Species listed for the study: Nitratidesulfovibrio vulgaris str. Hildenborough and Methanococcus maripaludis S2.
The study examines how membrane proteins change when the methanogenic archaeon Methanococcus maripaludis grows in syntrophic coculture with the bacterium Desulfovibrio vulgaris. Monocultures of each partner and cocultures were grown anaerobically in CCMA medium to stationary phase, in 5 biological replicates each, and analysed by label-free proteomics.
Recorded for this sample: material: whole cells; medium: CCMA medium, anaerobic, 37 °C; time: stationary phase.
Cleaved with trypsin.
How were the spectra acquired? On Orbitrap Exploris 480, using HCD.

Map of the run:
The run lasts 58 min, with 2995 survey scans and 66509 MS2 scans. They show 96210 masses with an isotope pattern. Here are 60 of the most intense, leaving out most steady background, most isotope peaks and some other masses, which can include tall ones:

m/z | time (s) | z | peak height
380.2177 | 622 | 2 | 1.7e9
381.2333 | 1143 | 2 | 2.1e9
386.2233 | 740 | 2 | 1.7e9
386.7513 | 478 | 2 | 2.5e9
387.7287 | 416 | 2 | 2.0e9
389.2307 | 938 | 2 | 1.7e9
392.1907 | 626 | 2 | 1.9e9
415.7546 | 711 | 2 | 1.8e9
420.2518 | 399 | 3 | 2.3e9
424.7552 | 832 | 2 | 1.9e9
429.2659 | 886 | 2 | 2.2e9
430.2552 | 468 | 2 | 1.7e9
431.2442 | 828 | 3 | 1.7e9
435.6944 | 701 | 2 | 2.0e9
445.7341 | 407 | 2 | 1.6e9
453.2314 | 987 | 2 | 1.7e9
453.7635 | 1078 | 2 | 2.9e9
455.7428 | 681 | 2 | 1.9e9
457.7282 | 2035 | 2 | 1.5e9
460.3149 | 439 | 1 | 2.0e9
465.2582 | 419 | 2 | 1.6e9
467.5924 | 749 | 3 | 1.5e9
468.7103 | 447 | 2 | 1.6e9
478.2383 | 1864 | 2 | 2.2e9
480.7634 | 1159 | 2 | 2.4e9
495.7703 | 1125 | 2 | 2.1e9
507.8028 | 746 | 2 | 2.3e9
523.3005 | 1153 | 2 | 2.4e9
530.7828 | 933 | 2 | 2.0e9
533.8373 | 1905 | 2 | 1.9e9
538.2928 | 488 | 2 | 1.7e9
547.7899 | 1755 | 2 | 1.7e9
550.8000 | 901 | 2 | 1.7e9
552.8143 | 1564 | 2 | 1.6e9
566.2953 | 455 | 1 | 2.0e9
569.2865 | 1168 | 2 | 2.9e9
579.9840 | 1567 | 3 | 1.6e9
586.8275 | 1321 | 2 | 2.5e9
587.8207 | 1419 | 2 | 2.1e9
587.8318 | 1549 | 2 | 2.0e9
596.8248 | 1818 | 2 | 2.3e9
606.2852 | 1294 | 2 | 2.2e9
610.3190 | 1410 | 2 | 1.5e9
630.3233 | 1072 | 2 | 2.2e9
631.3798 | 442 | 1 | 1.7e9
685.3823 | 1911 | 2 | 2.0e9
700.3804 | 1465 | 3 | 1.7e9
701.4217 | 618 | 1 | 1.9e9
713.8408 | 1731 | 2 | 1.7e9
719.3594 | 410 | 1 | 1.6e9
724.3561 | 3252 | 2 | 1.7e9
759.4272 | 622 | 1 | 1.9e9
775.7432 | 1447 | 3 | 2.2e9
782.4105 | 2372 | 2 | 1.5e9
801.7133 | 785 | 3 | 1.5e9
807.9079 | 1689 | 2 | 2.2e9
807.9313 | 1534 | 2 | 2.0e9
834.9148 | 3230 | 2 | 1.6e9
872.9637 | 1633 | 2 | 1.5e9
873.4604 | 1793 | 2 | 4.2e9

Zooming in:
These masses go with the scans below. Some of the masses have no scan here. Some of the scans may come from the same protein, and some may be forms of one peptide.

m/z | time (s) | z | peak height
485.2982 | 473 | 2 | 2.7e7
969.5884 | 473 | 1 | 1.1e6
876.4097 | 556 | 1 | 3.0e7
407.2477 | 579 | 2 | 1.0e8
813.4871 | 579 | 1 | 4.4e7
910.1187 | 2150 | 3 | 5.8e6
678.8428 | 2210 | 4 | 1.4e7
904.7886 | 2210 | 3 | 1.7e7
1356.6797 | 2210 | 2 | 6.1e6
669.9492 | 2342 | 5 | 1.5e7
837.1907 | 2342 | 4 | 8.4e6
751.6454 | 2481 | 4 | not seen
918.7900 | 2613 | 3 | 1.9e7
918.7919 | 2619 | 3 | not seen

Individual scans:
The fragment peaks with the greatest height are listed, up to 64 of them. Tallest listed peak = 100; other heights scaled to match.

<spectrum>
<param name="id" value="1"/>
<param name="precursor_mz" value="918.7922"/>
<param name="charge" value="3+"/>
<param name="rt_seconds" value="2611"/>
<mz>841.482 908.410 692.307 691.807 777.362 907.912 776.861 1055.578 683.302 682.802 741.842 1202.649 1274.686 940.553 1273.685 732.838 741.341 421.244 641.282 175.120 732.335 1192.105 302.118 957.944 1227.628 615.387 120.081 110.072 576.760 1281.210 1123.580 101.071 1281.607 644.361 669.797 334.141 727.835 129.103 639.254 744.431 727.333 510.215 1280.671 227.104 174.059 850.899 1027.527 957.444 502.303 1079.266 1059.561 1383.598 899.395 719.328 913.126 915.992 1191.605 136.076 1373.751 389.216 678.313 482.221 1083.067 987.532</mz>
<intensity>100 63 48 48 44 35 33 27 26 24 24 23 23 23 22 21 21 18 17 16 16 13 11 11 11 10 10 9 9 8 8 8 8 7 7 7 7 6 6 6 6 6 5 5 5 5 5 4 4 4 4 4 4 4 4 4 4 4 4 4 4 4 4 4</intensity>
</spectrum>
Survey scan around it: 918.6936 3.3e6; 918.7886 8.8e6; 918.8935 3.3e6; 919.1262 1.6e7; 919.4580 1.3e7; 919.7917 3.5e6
Interpretation: [Acetyl]-MQAHELREDETVAFDVPELLVDR (firm, 99%)
From: Thiamine pyrophosphate enzyme domain protein TPP-binding protein (Dvul_0046, A0A0H3A4V7, Nitratidesulfovibrio vulgaris)
Ions assigned: 101.07 (immonium Q), 110.07 (immonium H), 120.08 (immonium F), 174.06 (b1+), 175.12 (y1+), 227.10 (int(PE)), 302.12 (b2+), 334.14 (int(AFD)), 389.22 (y3+), 421.24 (y7++), 482.22 (a4+), 502.30 (y4+), 510.22 (b4+), 576.76 (b9++), 615.39 (y5+), 639.25 (b5+), 641.28 (b10++), 682.80 (b11-H2O++), 683.30 (b11-H2O++ 13C), 691.81 (b11++), 692.31 (b11++ 13C), 732.34 (b12-H2O++), 732.84 (b12-H2O++ 13C), 741.34 (b12++), 741.84 (b12++ 13C), 744.43 (y6+), 776.86 (b13++), 777.36 (b13++ 13C), 841.48 (y7+), 899.40 (b15-NH3++), 907.91 (b15++), 908.41 (b15++ 13C), 940.55 (y8+), 957.44 (b16++), 1055.58 (y9+), 1191.61 (y20++), 1202.65 (y10+), 1273.69 (y11+), 1274.69 (y11+ 13C)

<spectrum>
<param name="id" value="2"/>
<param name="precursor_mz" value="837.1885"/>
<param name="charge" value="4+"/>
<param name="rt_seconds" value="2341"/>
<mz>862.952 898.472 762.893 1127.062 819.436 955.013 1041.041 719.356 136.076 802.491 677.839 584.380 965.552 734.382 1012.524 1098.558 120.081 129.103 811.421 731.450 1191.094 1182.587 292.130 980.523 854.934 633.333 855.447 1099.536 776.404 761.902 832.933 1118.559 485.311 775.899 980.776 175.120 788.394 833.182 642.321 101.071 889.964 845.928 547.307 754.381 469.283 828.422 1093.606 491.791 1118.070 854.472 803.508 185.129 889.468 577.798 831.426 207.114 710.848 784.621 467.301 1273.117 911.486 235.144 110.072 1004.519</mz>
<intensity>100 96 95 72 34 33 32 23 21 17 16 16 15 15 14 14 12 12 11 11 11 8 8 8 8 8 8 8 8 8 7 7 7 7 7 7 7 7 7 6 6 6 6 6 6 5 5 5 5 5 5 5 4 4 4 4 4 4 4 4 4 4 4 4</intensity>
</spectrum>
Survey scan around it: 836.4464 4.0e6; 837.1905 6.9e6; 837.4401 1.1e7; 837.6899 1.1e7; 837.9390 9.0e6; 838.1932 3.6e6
Interpretation: KDKIVFAYQGDGDLASIGLAEIMHAANRGER (firm, 99%)
From: Thiamine pyrophosphate enzyme domain protein TPP-binding protein (Dvul_0046, A0A0H3A4V7, Nitratidesulfovibrio vulgaris)
Ions assigned: 101.07 (immonium Q), 110.07 (immonium H), 120.08 (immonium F), 136.08 (immonium Y), 175.12 (y1+), 185.13 (int(LA)), 292.13 (int(YQ)), 467.30 (b4-H2O+), 485.31 (b4+), 547.31 (b9++), 577.80 (y10++), 584.38 (b5+), 633.33 (b11++), 642.32 (y11++), 677.84 (y12++), 710.85 (b13-NH3++), 719.36 (b13++), 731.45 (b6+), 734.38 (y13++), 754.38 (y14-NH3++), 762.89 (y14++), 775.90 (b14++), 776.40 (y29++++), 802.49 (b7+), 811.42 (b15++), 819.44 (y15++), 832.93 (p-NH3++++), 833.18 (p-NH3++++ 13C), 845.93 (b16-H2O++), 854.93 (b16++), 862.95 (y16++), 889.47 (y17-H2O++), 889.96 (y17-NH3++), 898.47 (y17++), 911.49 (b17++), 955.01 (y18++), 965.55 (b8+), 1012.52 (y19++), 1041.04 (y20++), 1093.61 (b9+), 1098.56 (y21++), 1118.56 (y22-NH3++), 1127.06 (y22++), 1182.59 (y23-NH3++), 1191.09 (y23++)

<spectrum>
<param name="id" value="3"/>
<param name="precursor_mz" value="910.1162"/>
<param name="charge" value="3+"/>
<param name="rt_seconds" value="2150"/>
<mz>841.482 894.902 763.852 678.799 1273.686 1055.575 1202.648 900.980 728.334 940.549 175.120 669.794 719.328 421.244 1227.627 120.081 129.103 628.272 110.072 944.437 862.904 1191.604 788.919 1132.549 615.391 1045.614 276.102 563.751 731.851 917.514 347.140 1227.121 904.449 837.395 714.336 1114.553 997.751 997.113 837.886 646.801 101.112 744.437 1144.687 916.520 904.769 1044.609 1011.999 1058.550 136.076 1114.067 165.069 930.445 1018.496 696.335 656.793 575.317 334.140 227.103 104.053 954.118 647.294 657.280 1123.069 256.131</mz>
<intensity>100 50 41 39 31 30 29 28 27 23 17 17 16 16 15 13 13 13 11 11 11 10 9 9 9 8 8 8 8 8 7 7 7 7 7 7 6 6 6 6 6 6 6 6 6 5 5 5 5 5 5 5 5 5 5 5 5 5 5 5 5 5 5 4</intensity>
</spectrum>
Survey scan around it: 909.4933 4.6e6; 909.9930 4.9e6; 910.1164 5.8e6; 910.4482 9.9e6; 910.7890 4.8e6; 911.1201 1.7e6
Against scan 1, the neutral mass is about 26.03 Da lighter. The peaks in common include that scan's y6+, y7+, y7++, y8+, y9+, y10+, y11+ and y20++. Shifted by that mass, divided by the ion's charge: scan 1's b9++ to 563.75, b10++ to 628.27, b11++ to 678.80, b12++ to 728.33, b13++ to 763.85.
Interpretation: M[Oxidation]QAHELREDETVAFDVPELLVDR (firm, 99%)
From: Thiamine pyrophosphate enzyme domain protein TPP-binding protein (Dvul_0046, A0A0H3A4V7, Nitratidesulfovibrio vulgaris)
Ions assigned: 104.05 (immonium M), 110.07 (immonium H), 120.08 (immonium F), 175.12 (y1+), 227.10 (int(PE)), 276.10 (b2+), 334.14 (int(AFD)), 347.14 (b3+), 421.24 (y7++), 563.75 (b9++), 615.39 (y5+), 628.27 (b10++), 669.79 (b11-H2O++), 678.80 (b11++), 719.33 (b12-H2O++), 728.33 (b12++), 744.44 (y6+), 763.85 (b13++), 837.40 (b14++), 841.48 (y7+), 894.90 (b15++), 904.45 (p-NH3+++), 940.55 (y8+), 944.44 (b16++), 1055.58 (y9+), 1058.55 (y18++), 1114.07 (y19-H2O++), 1114.55 (y19-NH3++), 1123.07 (y19++), 1191.60 (y20++), 1202.65 (y10+), 1227.12 (y21++), 1227.63 (y21++ 13C), 1273.69 (y11+)

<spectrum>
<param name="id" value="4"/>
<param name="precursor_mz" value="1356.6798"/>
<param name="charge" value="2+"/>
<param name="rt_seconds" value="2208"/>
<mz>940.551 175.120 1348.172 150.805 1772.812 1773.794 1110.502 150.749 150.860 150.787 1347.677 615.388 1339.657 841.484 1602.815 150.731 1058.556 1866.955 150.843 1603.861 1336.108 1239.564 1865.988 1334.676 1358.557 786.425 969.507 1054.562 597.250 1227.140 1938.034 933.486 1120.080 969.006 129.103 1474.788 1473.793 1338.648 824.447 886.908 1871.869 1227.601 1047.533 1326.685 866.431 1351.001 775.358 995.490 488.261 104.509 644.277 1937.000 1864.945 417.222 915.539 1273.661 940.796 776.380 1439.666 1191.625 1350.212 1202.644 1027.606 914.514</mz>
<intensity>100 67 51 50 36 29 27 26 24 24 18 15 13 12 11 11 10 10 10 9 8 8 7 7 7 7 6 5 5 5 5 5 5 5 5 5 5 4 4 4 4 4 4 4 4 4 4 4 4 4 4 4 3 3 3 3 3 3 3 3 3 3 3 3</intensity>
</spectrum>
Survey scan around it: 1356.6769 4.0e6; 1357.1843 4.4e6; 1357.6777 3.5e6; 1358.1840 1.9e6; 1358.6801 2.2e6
Compared with scan 3, this peptide measures about 15.98 Da lighter. The peaks in common include scan 3's y5+, y7+, y8+, y10+, y11+, y18++, y20++ and y21++. Moved by the same mass, divided by the ion's charge: that scan's b15++ to 886.91.
Interpretation: MQAHELREDETVAFDVPELLVDR (firm, 99%)
From: Thiamine pyrophosphate enzyme domain protein TPP-binding protein (Dvul_0046, A0A0H3A4V7, Nitratidesulfovibrio vulgaris)
Ions assigned: 175.12 (y1+), 597.25 (b5+), 615.39 (y5+), 824.45 (y7-NH3+), 841.48 (y7+), 866.43 (b7+), 886.91 (b15++), 940.55 (y8+), 995.49 (b8+), 1058.56 (y18++), 1110.50 (b9+), 1191.63 (y20++), 1202.64 (y10+), 1227.14 (y21++), 1239.56 (b10+), 1273.66 (y11+), 1347.68 (p-H2O++), 1348.17 (p-NH3++), 1439.67 (b12+), 1473.79 (y13+), 1474.79 (y13+ 13C), 1602.82 (y14+), 1772.81 (b15+), 1871.87 (b16+)

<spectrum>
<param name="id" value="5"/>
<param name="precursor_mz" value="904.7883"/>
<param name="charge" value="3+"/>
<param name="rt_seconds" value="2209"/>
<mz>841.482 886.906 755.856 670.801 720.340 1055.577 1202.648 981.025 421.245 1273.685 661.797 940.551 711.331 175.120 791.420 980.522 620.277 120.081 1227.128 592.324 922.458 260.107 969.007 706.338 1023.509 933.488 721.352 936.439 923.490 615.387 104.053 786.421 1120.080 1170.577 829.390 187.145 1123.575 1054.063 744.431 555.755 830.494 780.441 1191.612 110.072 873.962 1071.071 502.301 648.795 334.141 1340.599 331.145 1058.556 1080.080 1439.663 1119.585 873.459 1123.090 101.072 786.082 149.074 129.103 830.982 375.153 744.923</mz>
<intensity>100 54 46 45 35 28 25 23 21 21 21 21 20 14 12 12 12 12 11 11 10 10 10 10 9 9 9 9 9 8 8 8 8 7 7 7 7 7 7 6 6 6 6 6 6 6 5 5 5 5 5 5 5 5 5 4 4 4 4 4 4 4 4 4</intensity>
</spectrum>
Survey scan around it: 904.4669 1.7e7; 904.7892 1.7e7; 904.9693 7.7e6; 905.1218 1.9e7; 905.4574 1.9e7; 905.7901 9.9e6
Same neutral mass as scan 4, at another charge and at about the same time. Recurring here: that scan's y5+, y7+, y8+, y10+, y11+, y18++, y20++ and y21++.
Interpretation: MQAHELREDETVAFDVPELLVDR (firm, 99%)
From: Thiamine pyrophosphate enzyme domain protein TPP-binding protein (Dvul_0046, A0A0H3A4V7, Nitratidesulfovibrio vulgaris)
Ions assigned: 101.07 (immonium Q), 104.05 (immonium M), 110.07 (immonium H), 120.08 (immonium F), 175.12 (y1+), 260.11 (b2+), 331.15 (b3+), 334.14 (int(AFD)), 421.25 (y7++), 502.30 (y4+), 555.76 (b9++), 615.39 (y5+), 620.28 (b10++), 661.80 (b11-H2O++), 670.80 (b11++), 711.33 (b12-H2O++), 720.34 (b12++), 744.43 (y6+), 755.86 (b13++), 829.39 (b14++), 841.48 (y7+), 886.91 (b15++), 936.44 (b16++), 940.55 (y8+), 1055.58 (y9+), 1058.56 (y18++), 1191.61 (y20++), 1202.65 (y10+), 1227.13 (y21++), 1273.69 (y11+), 1340.60 (b11+), 1439.66 (b12+)

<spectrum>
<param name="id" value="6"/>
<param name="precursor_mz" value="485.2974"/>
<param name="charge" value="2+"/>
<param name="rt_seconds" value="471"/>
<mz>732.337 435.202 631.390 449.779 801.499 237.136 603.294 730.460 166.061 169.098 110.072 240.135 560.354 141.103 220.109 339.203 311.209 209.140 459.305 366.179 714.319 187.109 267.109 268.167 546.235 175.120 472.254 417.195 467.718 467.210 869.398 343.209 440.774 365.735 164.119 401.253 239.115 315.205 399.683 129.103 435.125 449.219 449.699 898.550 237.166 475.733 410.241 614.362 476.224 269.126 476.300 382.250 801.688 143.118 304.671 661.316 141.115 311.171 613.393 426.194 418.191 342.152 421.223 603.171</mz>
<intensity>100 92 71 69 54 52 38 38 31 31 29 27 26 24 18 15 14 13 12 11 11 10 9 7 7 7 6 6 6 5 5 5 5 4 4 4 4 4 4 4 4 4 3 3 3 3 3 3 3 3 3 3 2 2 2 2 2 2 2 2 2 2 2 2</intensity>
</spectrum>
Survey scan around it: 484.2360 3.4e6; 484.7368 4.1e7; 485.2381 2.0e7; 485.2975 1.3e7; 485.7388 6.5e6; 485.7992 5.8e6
Interpretation: APAVATGVKR (firm, 99%)
From: Thiamine pyrophosphate enzyme domain protein TPP-binding protein (Dvul_0046, A0A0H3A4V7, Nitratidesulfovibrio vulgaris)
Ions assigned: 141.10 (a2+), 169.10 (b2+), 175.12 (y1+), 240.14 (b3+), 268.17 (int(PAV)), 311.21 (a4+), 339.20 (b4+), 365.74 (y7++), 382.25 (a5+), 401.25 (y8++), 410.24 (b5+), 440.77 (y9-H2O++), 449.78 (y9++), 459.31 (y4+), 560.35 (y5+), 614.36 (y6-NH3+), 631.39 (y6+), 730.46 (y7+), 801.50 (y8+), 898.55 (y9+)
Apparently also in the isolation window: VHEMERPA/2 at m/z 484.74, with 187.11 (y2+), 237.14 (b2+), 343.21 (y3+), 366.18 (b3+), 472.25 (y4+), 603.29 (y5+), 732.34 (y6+), 869.40 (y7+)

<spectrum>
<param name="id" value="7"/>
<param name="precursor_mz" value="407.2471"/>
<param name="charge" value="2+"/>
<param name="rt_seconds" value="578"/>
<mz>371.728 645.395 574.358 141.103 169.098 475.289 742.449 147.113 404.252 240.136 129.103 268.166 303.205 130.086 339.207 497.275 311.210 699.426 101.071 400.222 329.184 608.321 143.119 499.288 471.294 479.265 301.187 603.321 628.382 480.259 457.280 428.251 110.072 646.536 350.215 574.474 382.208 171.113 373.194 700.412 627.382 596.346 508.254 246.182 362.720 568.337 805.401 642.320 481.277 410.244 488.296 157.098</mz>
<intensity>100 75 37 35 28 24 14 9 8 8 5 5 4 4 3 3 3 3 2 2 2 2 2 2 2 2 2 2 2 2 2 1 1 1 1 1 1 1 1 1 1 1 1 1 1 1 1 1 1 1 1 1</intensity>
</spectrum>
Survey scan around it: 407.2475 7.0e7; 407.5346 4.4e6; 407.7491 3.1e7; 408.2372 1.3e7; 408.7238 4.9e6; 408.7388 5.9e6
Against scan 6, this peptide measures about 156.10 Da lighter. Shared peaks include scan 6's b2+, b3+, b4+ and b5+. Shifted by that mass: scan 6's y4+ to 303.21 (y3+ here), y5+ to 404.25 (y4+ here), y6+ to 475.29 (y5+ here), y7+ to 574.36 (y6+ here), y8+ to 645.40 (y7+ here).
Interpretation: APAVATGVK (firm, 99%)
From: Thiamine pyrophosphate enzyme domain protein TPP-binding protein (Dvul_0046, A0A0H3A4V7, Nitratidesulfovibrio vulgaris)
Ions assigned: 129.10 (y1-H2O+), 130.09 (y1-NH3+), 141.10 (a2+), 143.12 (int(AV-CO)), 147.11 (y1+), 157.10 (int(GV)), 169.10 (b2+), 171.11 (int(AV)), 240.14 (b3+), 246.18 (y2+), 268.17 (int(PAV)), 303.21 (y3+), 311.21 (a4+), 329.18 (int(VATG)), 339.21 (b4+), 362.72 (y8-H2O++), 371.73 (y8++), 404.25 (y4+), 410.24 (b5+), 457.28 (y5-H2O+), 475.29 (y5+), 497.28 (int(PAVATG)), 574.36 (y6+), 627.38 (y7-H2O+), 645.40 (y7+), 742.45 (y8+)

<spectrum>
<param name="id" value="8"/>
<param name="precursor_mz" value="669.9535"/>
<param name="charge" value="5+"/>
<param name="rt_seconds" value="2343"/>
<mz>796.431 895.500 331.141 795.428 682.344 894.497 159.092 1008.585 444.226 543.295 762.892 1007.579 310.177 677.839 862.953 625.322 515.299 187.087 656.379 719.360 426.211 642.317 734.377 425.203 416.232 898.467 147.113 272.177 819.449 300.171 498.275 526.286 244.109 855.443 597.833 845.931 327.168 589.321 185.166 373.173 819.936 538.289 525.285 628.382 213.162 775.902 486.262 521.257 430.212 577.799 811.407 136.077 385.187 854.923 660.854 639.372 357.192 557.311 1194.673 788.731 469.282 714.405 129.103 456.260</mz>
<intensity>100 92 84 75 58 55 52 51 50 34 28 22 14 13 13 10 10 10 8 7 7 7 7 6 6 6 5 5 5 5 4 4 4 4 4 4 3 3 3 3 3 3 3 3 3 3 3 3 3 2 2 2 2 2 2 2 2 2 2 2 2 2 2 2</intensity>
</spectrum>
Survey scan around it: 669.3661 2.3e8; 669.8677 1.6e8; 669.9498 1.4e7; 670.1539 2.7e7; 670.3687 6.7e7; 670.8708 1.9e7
The same neutral mass as scan 2, in a different charge state and at about the same time. Recurring here: scan 2's b16++, y10++, y11++, y12++, y13++, y14++, y16++ and y17++.
Interpretation: KDKIVFAYQGDGDLASIGLAEIMHAANRGER (good, 90%)
From: Thiamine pyrophosphate enzyme domain protein TPP-binding protein (Dvul_0046, A0A0H3A4V7, Nitratidesulfovibrio vulgaris)
Ions assigned: 136.08 (immonium Y), 521.26 (y9++), 577.80 (y10++), 642.32 (y11++), 677.84 (y12++), 714.41 (b6-NH3+), 719.36 (b13++), 734.38 (y13++), 762.89 (y14++), 775.90 (b14++), 811.41 (b15++), 845.93 (b16-H2O++), 854.92 (b16++), 862.95 (y16++), 898.47 (y17++)
Apparently also in the isolation window: SGWLVIGSLDYK/2 at m/z 669.36, with 147.11 (y1+), 310.18 (y2+), 331.14 (b3+), 425.20 (y3+), 444.23 (b4+), 538.29 (y4+), 543.30 (b5+), 625.32 (y5+), 656.38 (b6+), 682.34 (y6+), 795.43 (y7+), 894.50 (y8+), 1007.58 (y9+)

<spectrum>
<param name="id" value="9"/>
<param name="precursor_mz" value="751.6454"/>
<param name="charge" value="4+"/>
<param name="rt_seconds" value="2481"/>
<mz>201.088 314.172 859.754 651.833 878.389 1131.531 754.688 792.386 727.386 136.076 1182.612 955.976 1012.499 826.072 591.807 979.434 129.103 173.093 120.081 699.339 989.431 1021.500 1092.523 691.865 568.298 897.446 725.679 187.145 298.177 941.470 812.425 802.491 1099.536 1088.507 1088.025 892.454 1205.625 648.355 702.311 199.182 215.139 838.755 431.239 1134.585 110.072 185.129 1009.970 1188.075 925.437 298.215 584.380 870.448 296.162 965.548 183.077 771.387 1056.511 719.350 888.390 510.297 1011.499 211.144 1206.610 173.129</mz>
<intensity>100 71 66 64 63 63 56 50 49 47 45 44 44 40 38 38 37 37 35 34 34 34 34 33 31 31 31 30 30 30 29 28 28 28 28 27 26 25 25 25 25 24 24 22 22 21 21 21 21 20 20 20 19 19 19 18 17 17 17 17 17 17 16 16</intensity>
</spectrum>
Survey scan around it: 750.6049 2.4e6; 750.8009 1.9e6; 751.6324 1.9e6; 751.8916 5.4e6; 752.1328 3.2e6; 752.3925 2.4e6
Compared with scan 2, the neutral mass is about 342.17 Da lighter. Recurring here: scan 2's b5+, b7+, b8+ and b13++. Moved by the same mass, divided by the ion's charge: that scan's y14++ to 591.81 (y11++ here), y15++ to 648.36 (y12++ here), y16++ to 691.87 (y13++ here), y17++ to 727.39 (y14++ here), y22++ to 955.98 (y19++ here).
Interpretation: KDKIVFAYQGDGDLASIGLAEIMHAANR (firm, 99%)
From: Thiamine pyrophosphate enzyme domain protein TPP-binding protein (Dvul_0046, A0A0H3A4V7, Nitratidesulfovibrio vulgaris)
Ions assigned: 110.07 (immonium H), 120.08 (immonium F), 136.08 (immonium Y), 296.16 (int(LAE-H2O)), 314.17 (int(LAE)), 431.24 (y4+), 568.30 (y5+), 584.38 (b5+), 591.81 (y11++), 648.36 (y12++), 691.87 (y13++), 699.34 (y6+), 719.35 (b13++), 727.39 (y14++), 802.49 (b7+), 812.43 (y7+), 941.47 (y8+), 955.98 (y19++), 965.55 (b8+), 1011.50 (y20-NH3++), 1012.50 (y9+), 1092.52 (y21-H2O++), 1182.61 (y11+)
Apparently also in the isolation window: ALLALEDGFVLEGR/2 at m/z 751.92, with 185.13 (b2+), 298.22 (b3+), 892.45 (y8+), 1021.50 (y9+), 1134.59 (y10+), 1205.63 (y11+)

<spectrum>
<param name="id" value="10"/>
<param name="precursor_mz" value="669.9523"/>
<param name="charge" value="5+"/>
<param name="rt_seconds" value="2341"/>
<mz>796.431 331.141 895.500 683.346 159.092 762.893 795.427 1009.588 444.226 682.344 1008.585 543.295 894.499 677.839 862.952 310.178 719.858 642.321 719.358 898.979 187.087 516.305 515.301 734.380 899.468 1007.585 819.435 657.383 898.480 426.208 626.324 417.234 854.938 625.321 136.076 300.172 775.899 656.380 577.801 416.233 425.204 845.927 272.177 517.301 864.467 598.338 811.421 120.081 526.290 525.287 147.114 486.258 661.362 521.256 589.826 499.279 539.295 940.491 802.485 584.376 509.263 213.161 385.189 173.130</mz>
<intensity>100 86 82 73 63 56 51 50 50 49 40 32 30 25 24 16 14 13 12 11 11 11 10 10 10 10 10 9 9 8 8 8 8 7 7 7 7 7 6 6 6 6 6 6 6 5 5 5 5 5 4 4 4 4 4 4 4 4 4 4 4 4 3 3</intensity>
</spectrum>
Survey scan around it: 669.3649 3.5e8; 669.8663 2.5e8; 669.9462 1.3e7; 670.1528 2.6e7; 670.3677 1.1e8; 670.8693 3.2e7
The same neutral mass as scan 2, at another charge and at about the same time. The peaks in common include scan 2's y10++, y11++, y12++, y13++, y14++, y15++, y16++ and y17++.
Interpretation: KDKIVFAYQGDGDLASIGLAEIMHAANRGER (good, 90%)
From: Thiamine pyrophosphate enzyme domain protein TPP-binding protein (Dvul_0046, A0A0H3A4V7, Nitratidesulfovibrio vulgaris)
Ions assigned: 120.08 (immonium F), 136.08 (immonium Y), 499.28 (y4-H2O+), 521.26 (y9++), 577.80 (y10++), 584.38 (b5+), 642.32 (y11++), 677.84 (y12++), 719.36 (b13++), 719.86 (b13++ 13C), 734.38 (y13++), 762.89 (y14++), 775.90 (b14++), 802.49 (b7+), 811.42 (b15++), 819.44 (y15++), 845.93 (b16-H2O++), 854.94 (b16++), 862.95 (y16++), 898.48 (y17++), 898.98 (y17++ 13C)
Apparently also in the isolation window: SGWLVIGSLDYK/2 at m/z 669.36, with 147.11 (y1+), 310.18 (y2+), 331.14 (b3+), 425.20 (y3+), 444.23 (b4+), 543.30 (b5+), 625.32 (y5+), 656.38 (b6+), 682.34 (y6+), 795.43 (y7+), 894.50 (y8+), 1007.59 (y9+)

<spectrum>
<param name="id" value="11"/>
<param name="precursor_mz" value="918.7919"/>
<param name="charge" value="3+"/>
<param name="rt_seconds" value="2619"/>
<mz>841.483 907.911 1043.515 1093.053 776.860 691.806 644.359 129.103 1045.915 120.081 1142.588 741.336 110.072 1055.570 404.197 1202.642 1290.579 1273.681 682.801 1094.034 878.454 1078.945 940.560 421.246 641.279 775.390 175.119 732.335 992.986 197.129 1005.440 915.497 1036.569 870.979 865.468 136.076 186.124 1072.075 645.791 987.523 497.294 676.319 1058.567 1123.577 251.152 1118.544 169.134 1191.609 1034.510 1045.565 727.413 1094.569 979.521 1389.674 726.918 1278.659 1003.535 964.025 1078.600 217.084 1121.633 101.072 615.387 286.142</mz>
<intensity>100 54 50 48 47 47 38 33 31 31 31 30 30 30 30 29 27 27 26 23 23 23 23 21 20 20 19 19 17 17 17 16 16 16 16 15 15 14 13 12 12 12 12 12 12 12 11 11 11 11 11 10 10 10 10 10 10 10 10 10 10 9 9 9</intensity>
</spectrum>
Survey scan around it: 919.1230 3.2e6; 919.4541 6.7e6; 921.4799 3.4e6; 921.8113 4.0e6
The same precursor as scan 1 and at about the same time. Shared peaks include scan 1's y5+, y7+, y7++, y8+, y9+, y10+, y11+ and y20++.
Interpretation: [Acetyl]-MQAHELREDETVAFDVPELLVDR (firm, 99%)
From: Thiamine pyrophosphate enzyme domain protein TPP-binding protein (Dvul_0046, A0A0H3A4V7, Nitratidesulfovibrio vulgaris)
Ions assigned: 101.07 (immonium Q), 110.07 (immonium H), 120.08 (immonium F), 169.13 (int(VP-CO)), 175.12 (y1+), 197.13 (int(VP)), 421.25 (y7++), 615.39 (y5+), 641.28 (b10++), 682.80 (b11-H2O++), 691.81 (b11++), 732.34 (b12-H2O++), 741.34 (b12++), 776.86 (b13++), 841.48 (y7+), 907.91 (b15++), 940.56 (y8+), 992.99 (y17-H2O++), 1055.57 (y9+), 1058.57 (y18++), 1191.61 (y20++), 1202.64 (y10+), 1273.68 (y11+)

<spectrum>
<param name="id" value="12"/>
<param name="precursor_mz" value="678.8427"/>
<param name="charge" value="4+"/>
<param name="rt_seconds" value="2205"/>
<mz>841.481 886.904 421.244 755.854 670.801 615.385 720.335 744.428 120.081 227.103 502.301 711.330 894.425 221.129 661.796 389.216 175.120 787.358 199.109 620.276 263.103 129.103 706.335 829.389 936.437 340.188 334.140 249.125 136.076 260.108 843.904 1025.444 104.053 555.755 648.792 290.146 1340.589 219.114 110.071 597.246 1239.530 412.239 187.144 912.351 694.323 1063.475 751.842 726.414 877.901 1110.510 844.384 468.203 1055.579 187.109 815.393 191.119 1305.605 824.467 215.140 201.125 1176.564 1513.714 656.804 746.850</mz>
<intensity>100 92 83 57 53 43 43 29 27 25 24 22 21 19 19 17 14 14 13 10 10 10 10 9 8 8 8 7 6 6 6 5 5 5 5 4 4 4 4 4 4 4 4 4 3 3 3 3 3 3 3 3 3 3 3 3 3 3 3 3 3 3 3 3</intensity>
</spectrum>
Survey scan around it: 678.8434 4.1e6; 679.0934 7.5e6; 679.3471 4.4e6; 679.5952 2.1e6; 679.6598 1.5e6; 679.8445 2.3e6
The same neutral mass as scan 5, in a different charge state and at about the same time. Shared peaks include that scan's b16++, y1+, y4+, y5+, y6+, y7+, y7++ and y9+.
Interpretation: MQAHELREDETVAFDVPELLVDR (firm, 99%)
From: Thiamine pyrophosphate enzyme domain protein TPP-binding protein (Dvul_0046, A0A0H3A4V7, Nitratidesulfovibrio vulgaris)
Ions assigned: 104.05 (immonium M), 110.07 (immonium H), 120.08 (immonium F), 175.12 (y1+), 191.12 (int(AF-CO)), 199.11 (int(PE-CO)), 201.13 (int(TV)), 219.11 (int(AF)), 227.10 (int(PE)), 260.11 (b2+), 263.10 (int(FD)), 290.15 (y2+), 334.14 (int(AFD)), 340.19 (int(PEL)), 389.22 (y3+), 412.24 (y7-H2O++), 421.24 (y7++), 468.20 (b4+), 502.30 (y4+), 555.76 (b9++), 597.25 (b5+), 615.39 (y5+), 620.28 (b10++), 661.80 (b11-H2O++), 670.80 (b11++), 711.33 (b12-H2O++), 720.34 (b12++), 726.41 (y6-H2O+), 744.43 (y6+), 746.85 (b13-H2O++), 755.85 (b13++), 829.39 (b14++), 841.48 (y7+), 877.90 (b15-H2O++), 886.90 (b15++), 936.44 (b16++), 1055.58 (y9+), 1110.51 (b9+), 1340.59 (b11+)

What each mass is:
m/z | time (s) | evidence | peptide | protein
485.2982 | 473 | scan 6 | APAVATGVKR | Thiamine pyrophosphate enzyme domain protein TPP-binding protein (A0A0H3A4V7)
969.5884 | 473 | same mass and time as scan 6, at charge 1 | APAVATGVKR | Thiamine pyrophosphate enzyme domain protein TPP-binding protein (A0A0H3A4V7)
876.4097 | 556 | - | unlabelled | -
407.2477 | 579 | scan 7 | APAVATGVK | Thiamine pyrophosphate enzyme domain protein TPP-binding protein (A0A0H3A4V7)
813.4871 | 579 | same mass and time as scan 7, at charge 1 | APAVATGVK | Thiamine pyrophosphate enzyme domain protein TPP-binding protein (A0A0H3A4V7)
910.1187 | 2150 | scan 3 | M[Oxidation]QAHELREDETVAFDVPELLVDR | Thiamine pyrophosphate enzyme domain protein TPP-binding protein (A0A0H3A4V7)
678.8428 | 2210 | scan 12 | MQAHELREDETVAFDVPELLVDR | Thiamine pyrophosphate enzyme domain protein TPP-binding protein (A0A0H3A4V7)
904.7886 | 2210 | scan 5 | MQAHELREDETVAFDVPELLVDR | Thiamine pyrophosphate enzyme domain protein TPP-binding protein (A0A0H3A4V7)
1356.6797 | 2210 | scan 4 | MQAHELREDETVAFDVPELLVDR | Thiamine pyrophosphate enzyme domain protein TPP-binding protein (A0A0H3A4V7)
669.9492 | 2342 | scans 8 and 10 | KDKIVFAYQGDGDLASIGLAEIMHAANRGER | Thiamine pyrophosphate enzyme domain protein TPP-binding protein (A0A0H3A4V7)
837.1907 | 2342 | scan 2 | KDKIVFAYQGDGDLASIGLAEIMHAANRGER | Thiamine pyrophosphate enzyme domain protein TPP-binding protein (A0A0H3A4V7)
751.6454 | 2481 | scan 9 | KDKIVFAYQGDGDLASIGLAEIMHAANR | Thiamine pyrophosphate enzyme domain protein TPP-binding protein (A0A0H3A4V7)
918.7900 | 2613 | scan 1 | [Acetyl]-MQAHELREDETVAFDVPELLVDR | Thiamine pyrophosphate enzyme domain protein TPP-binding protein (A0A0H3A4V7)
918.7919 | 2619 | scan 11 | [Acetyl]-MQAHELREDETVAFDVPELLVDR | Thiamine pyrophosphate enzyme domain protein TPP-binding protein (A0A0H3A4V7)

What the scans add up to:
- Scans 1, 2, 3, 4, 5, 6, 7, 8, 9, 10, 11 and 12: 5 peptides of Thiamine pyrophosphate enzyme domain protein TPP-binding protein (Dvul_0046, A0A0H3A4V7, Nitratidesulfovibrio vulgaris). These scans cover residues 1-23, 81-90 and 93-123 of its 260 residues.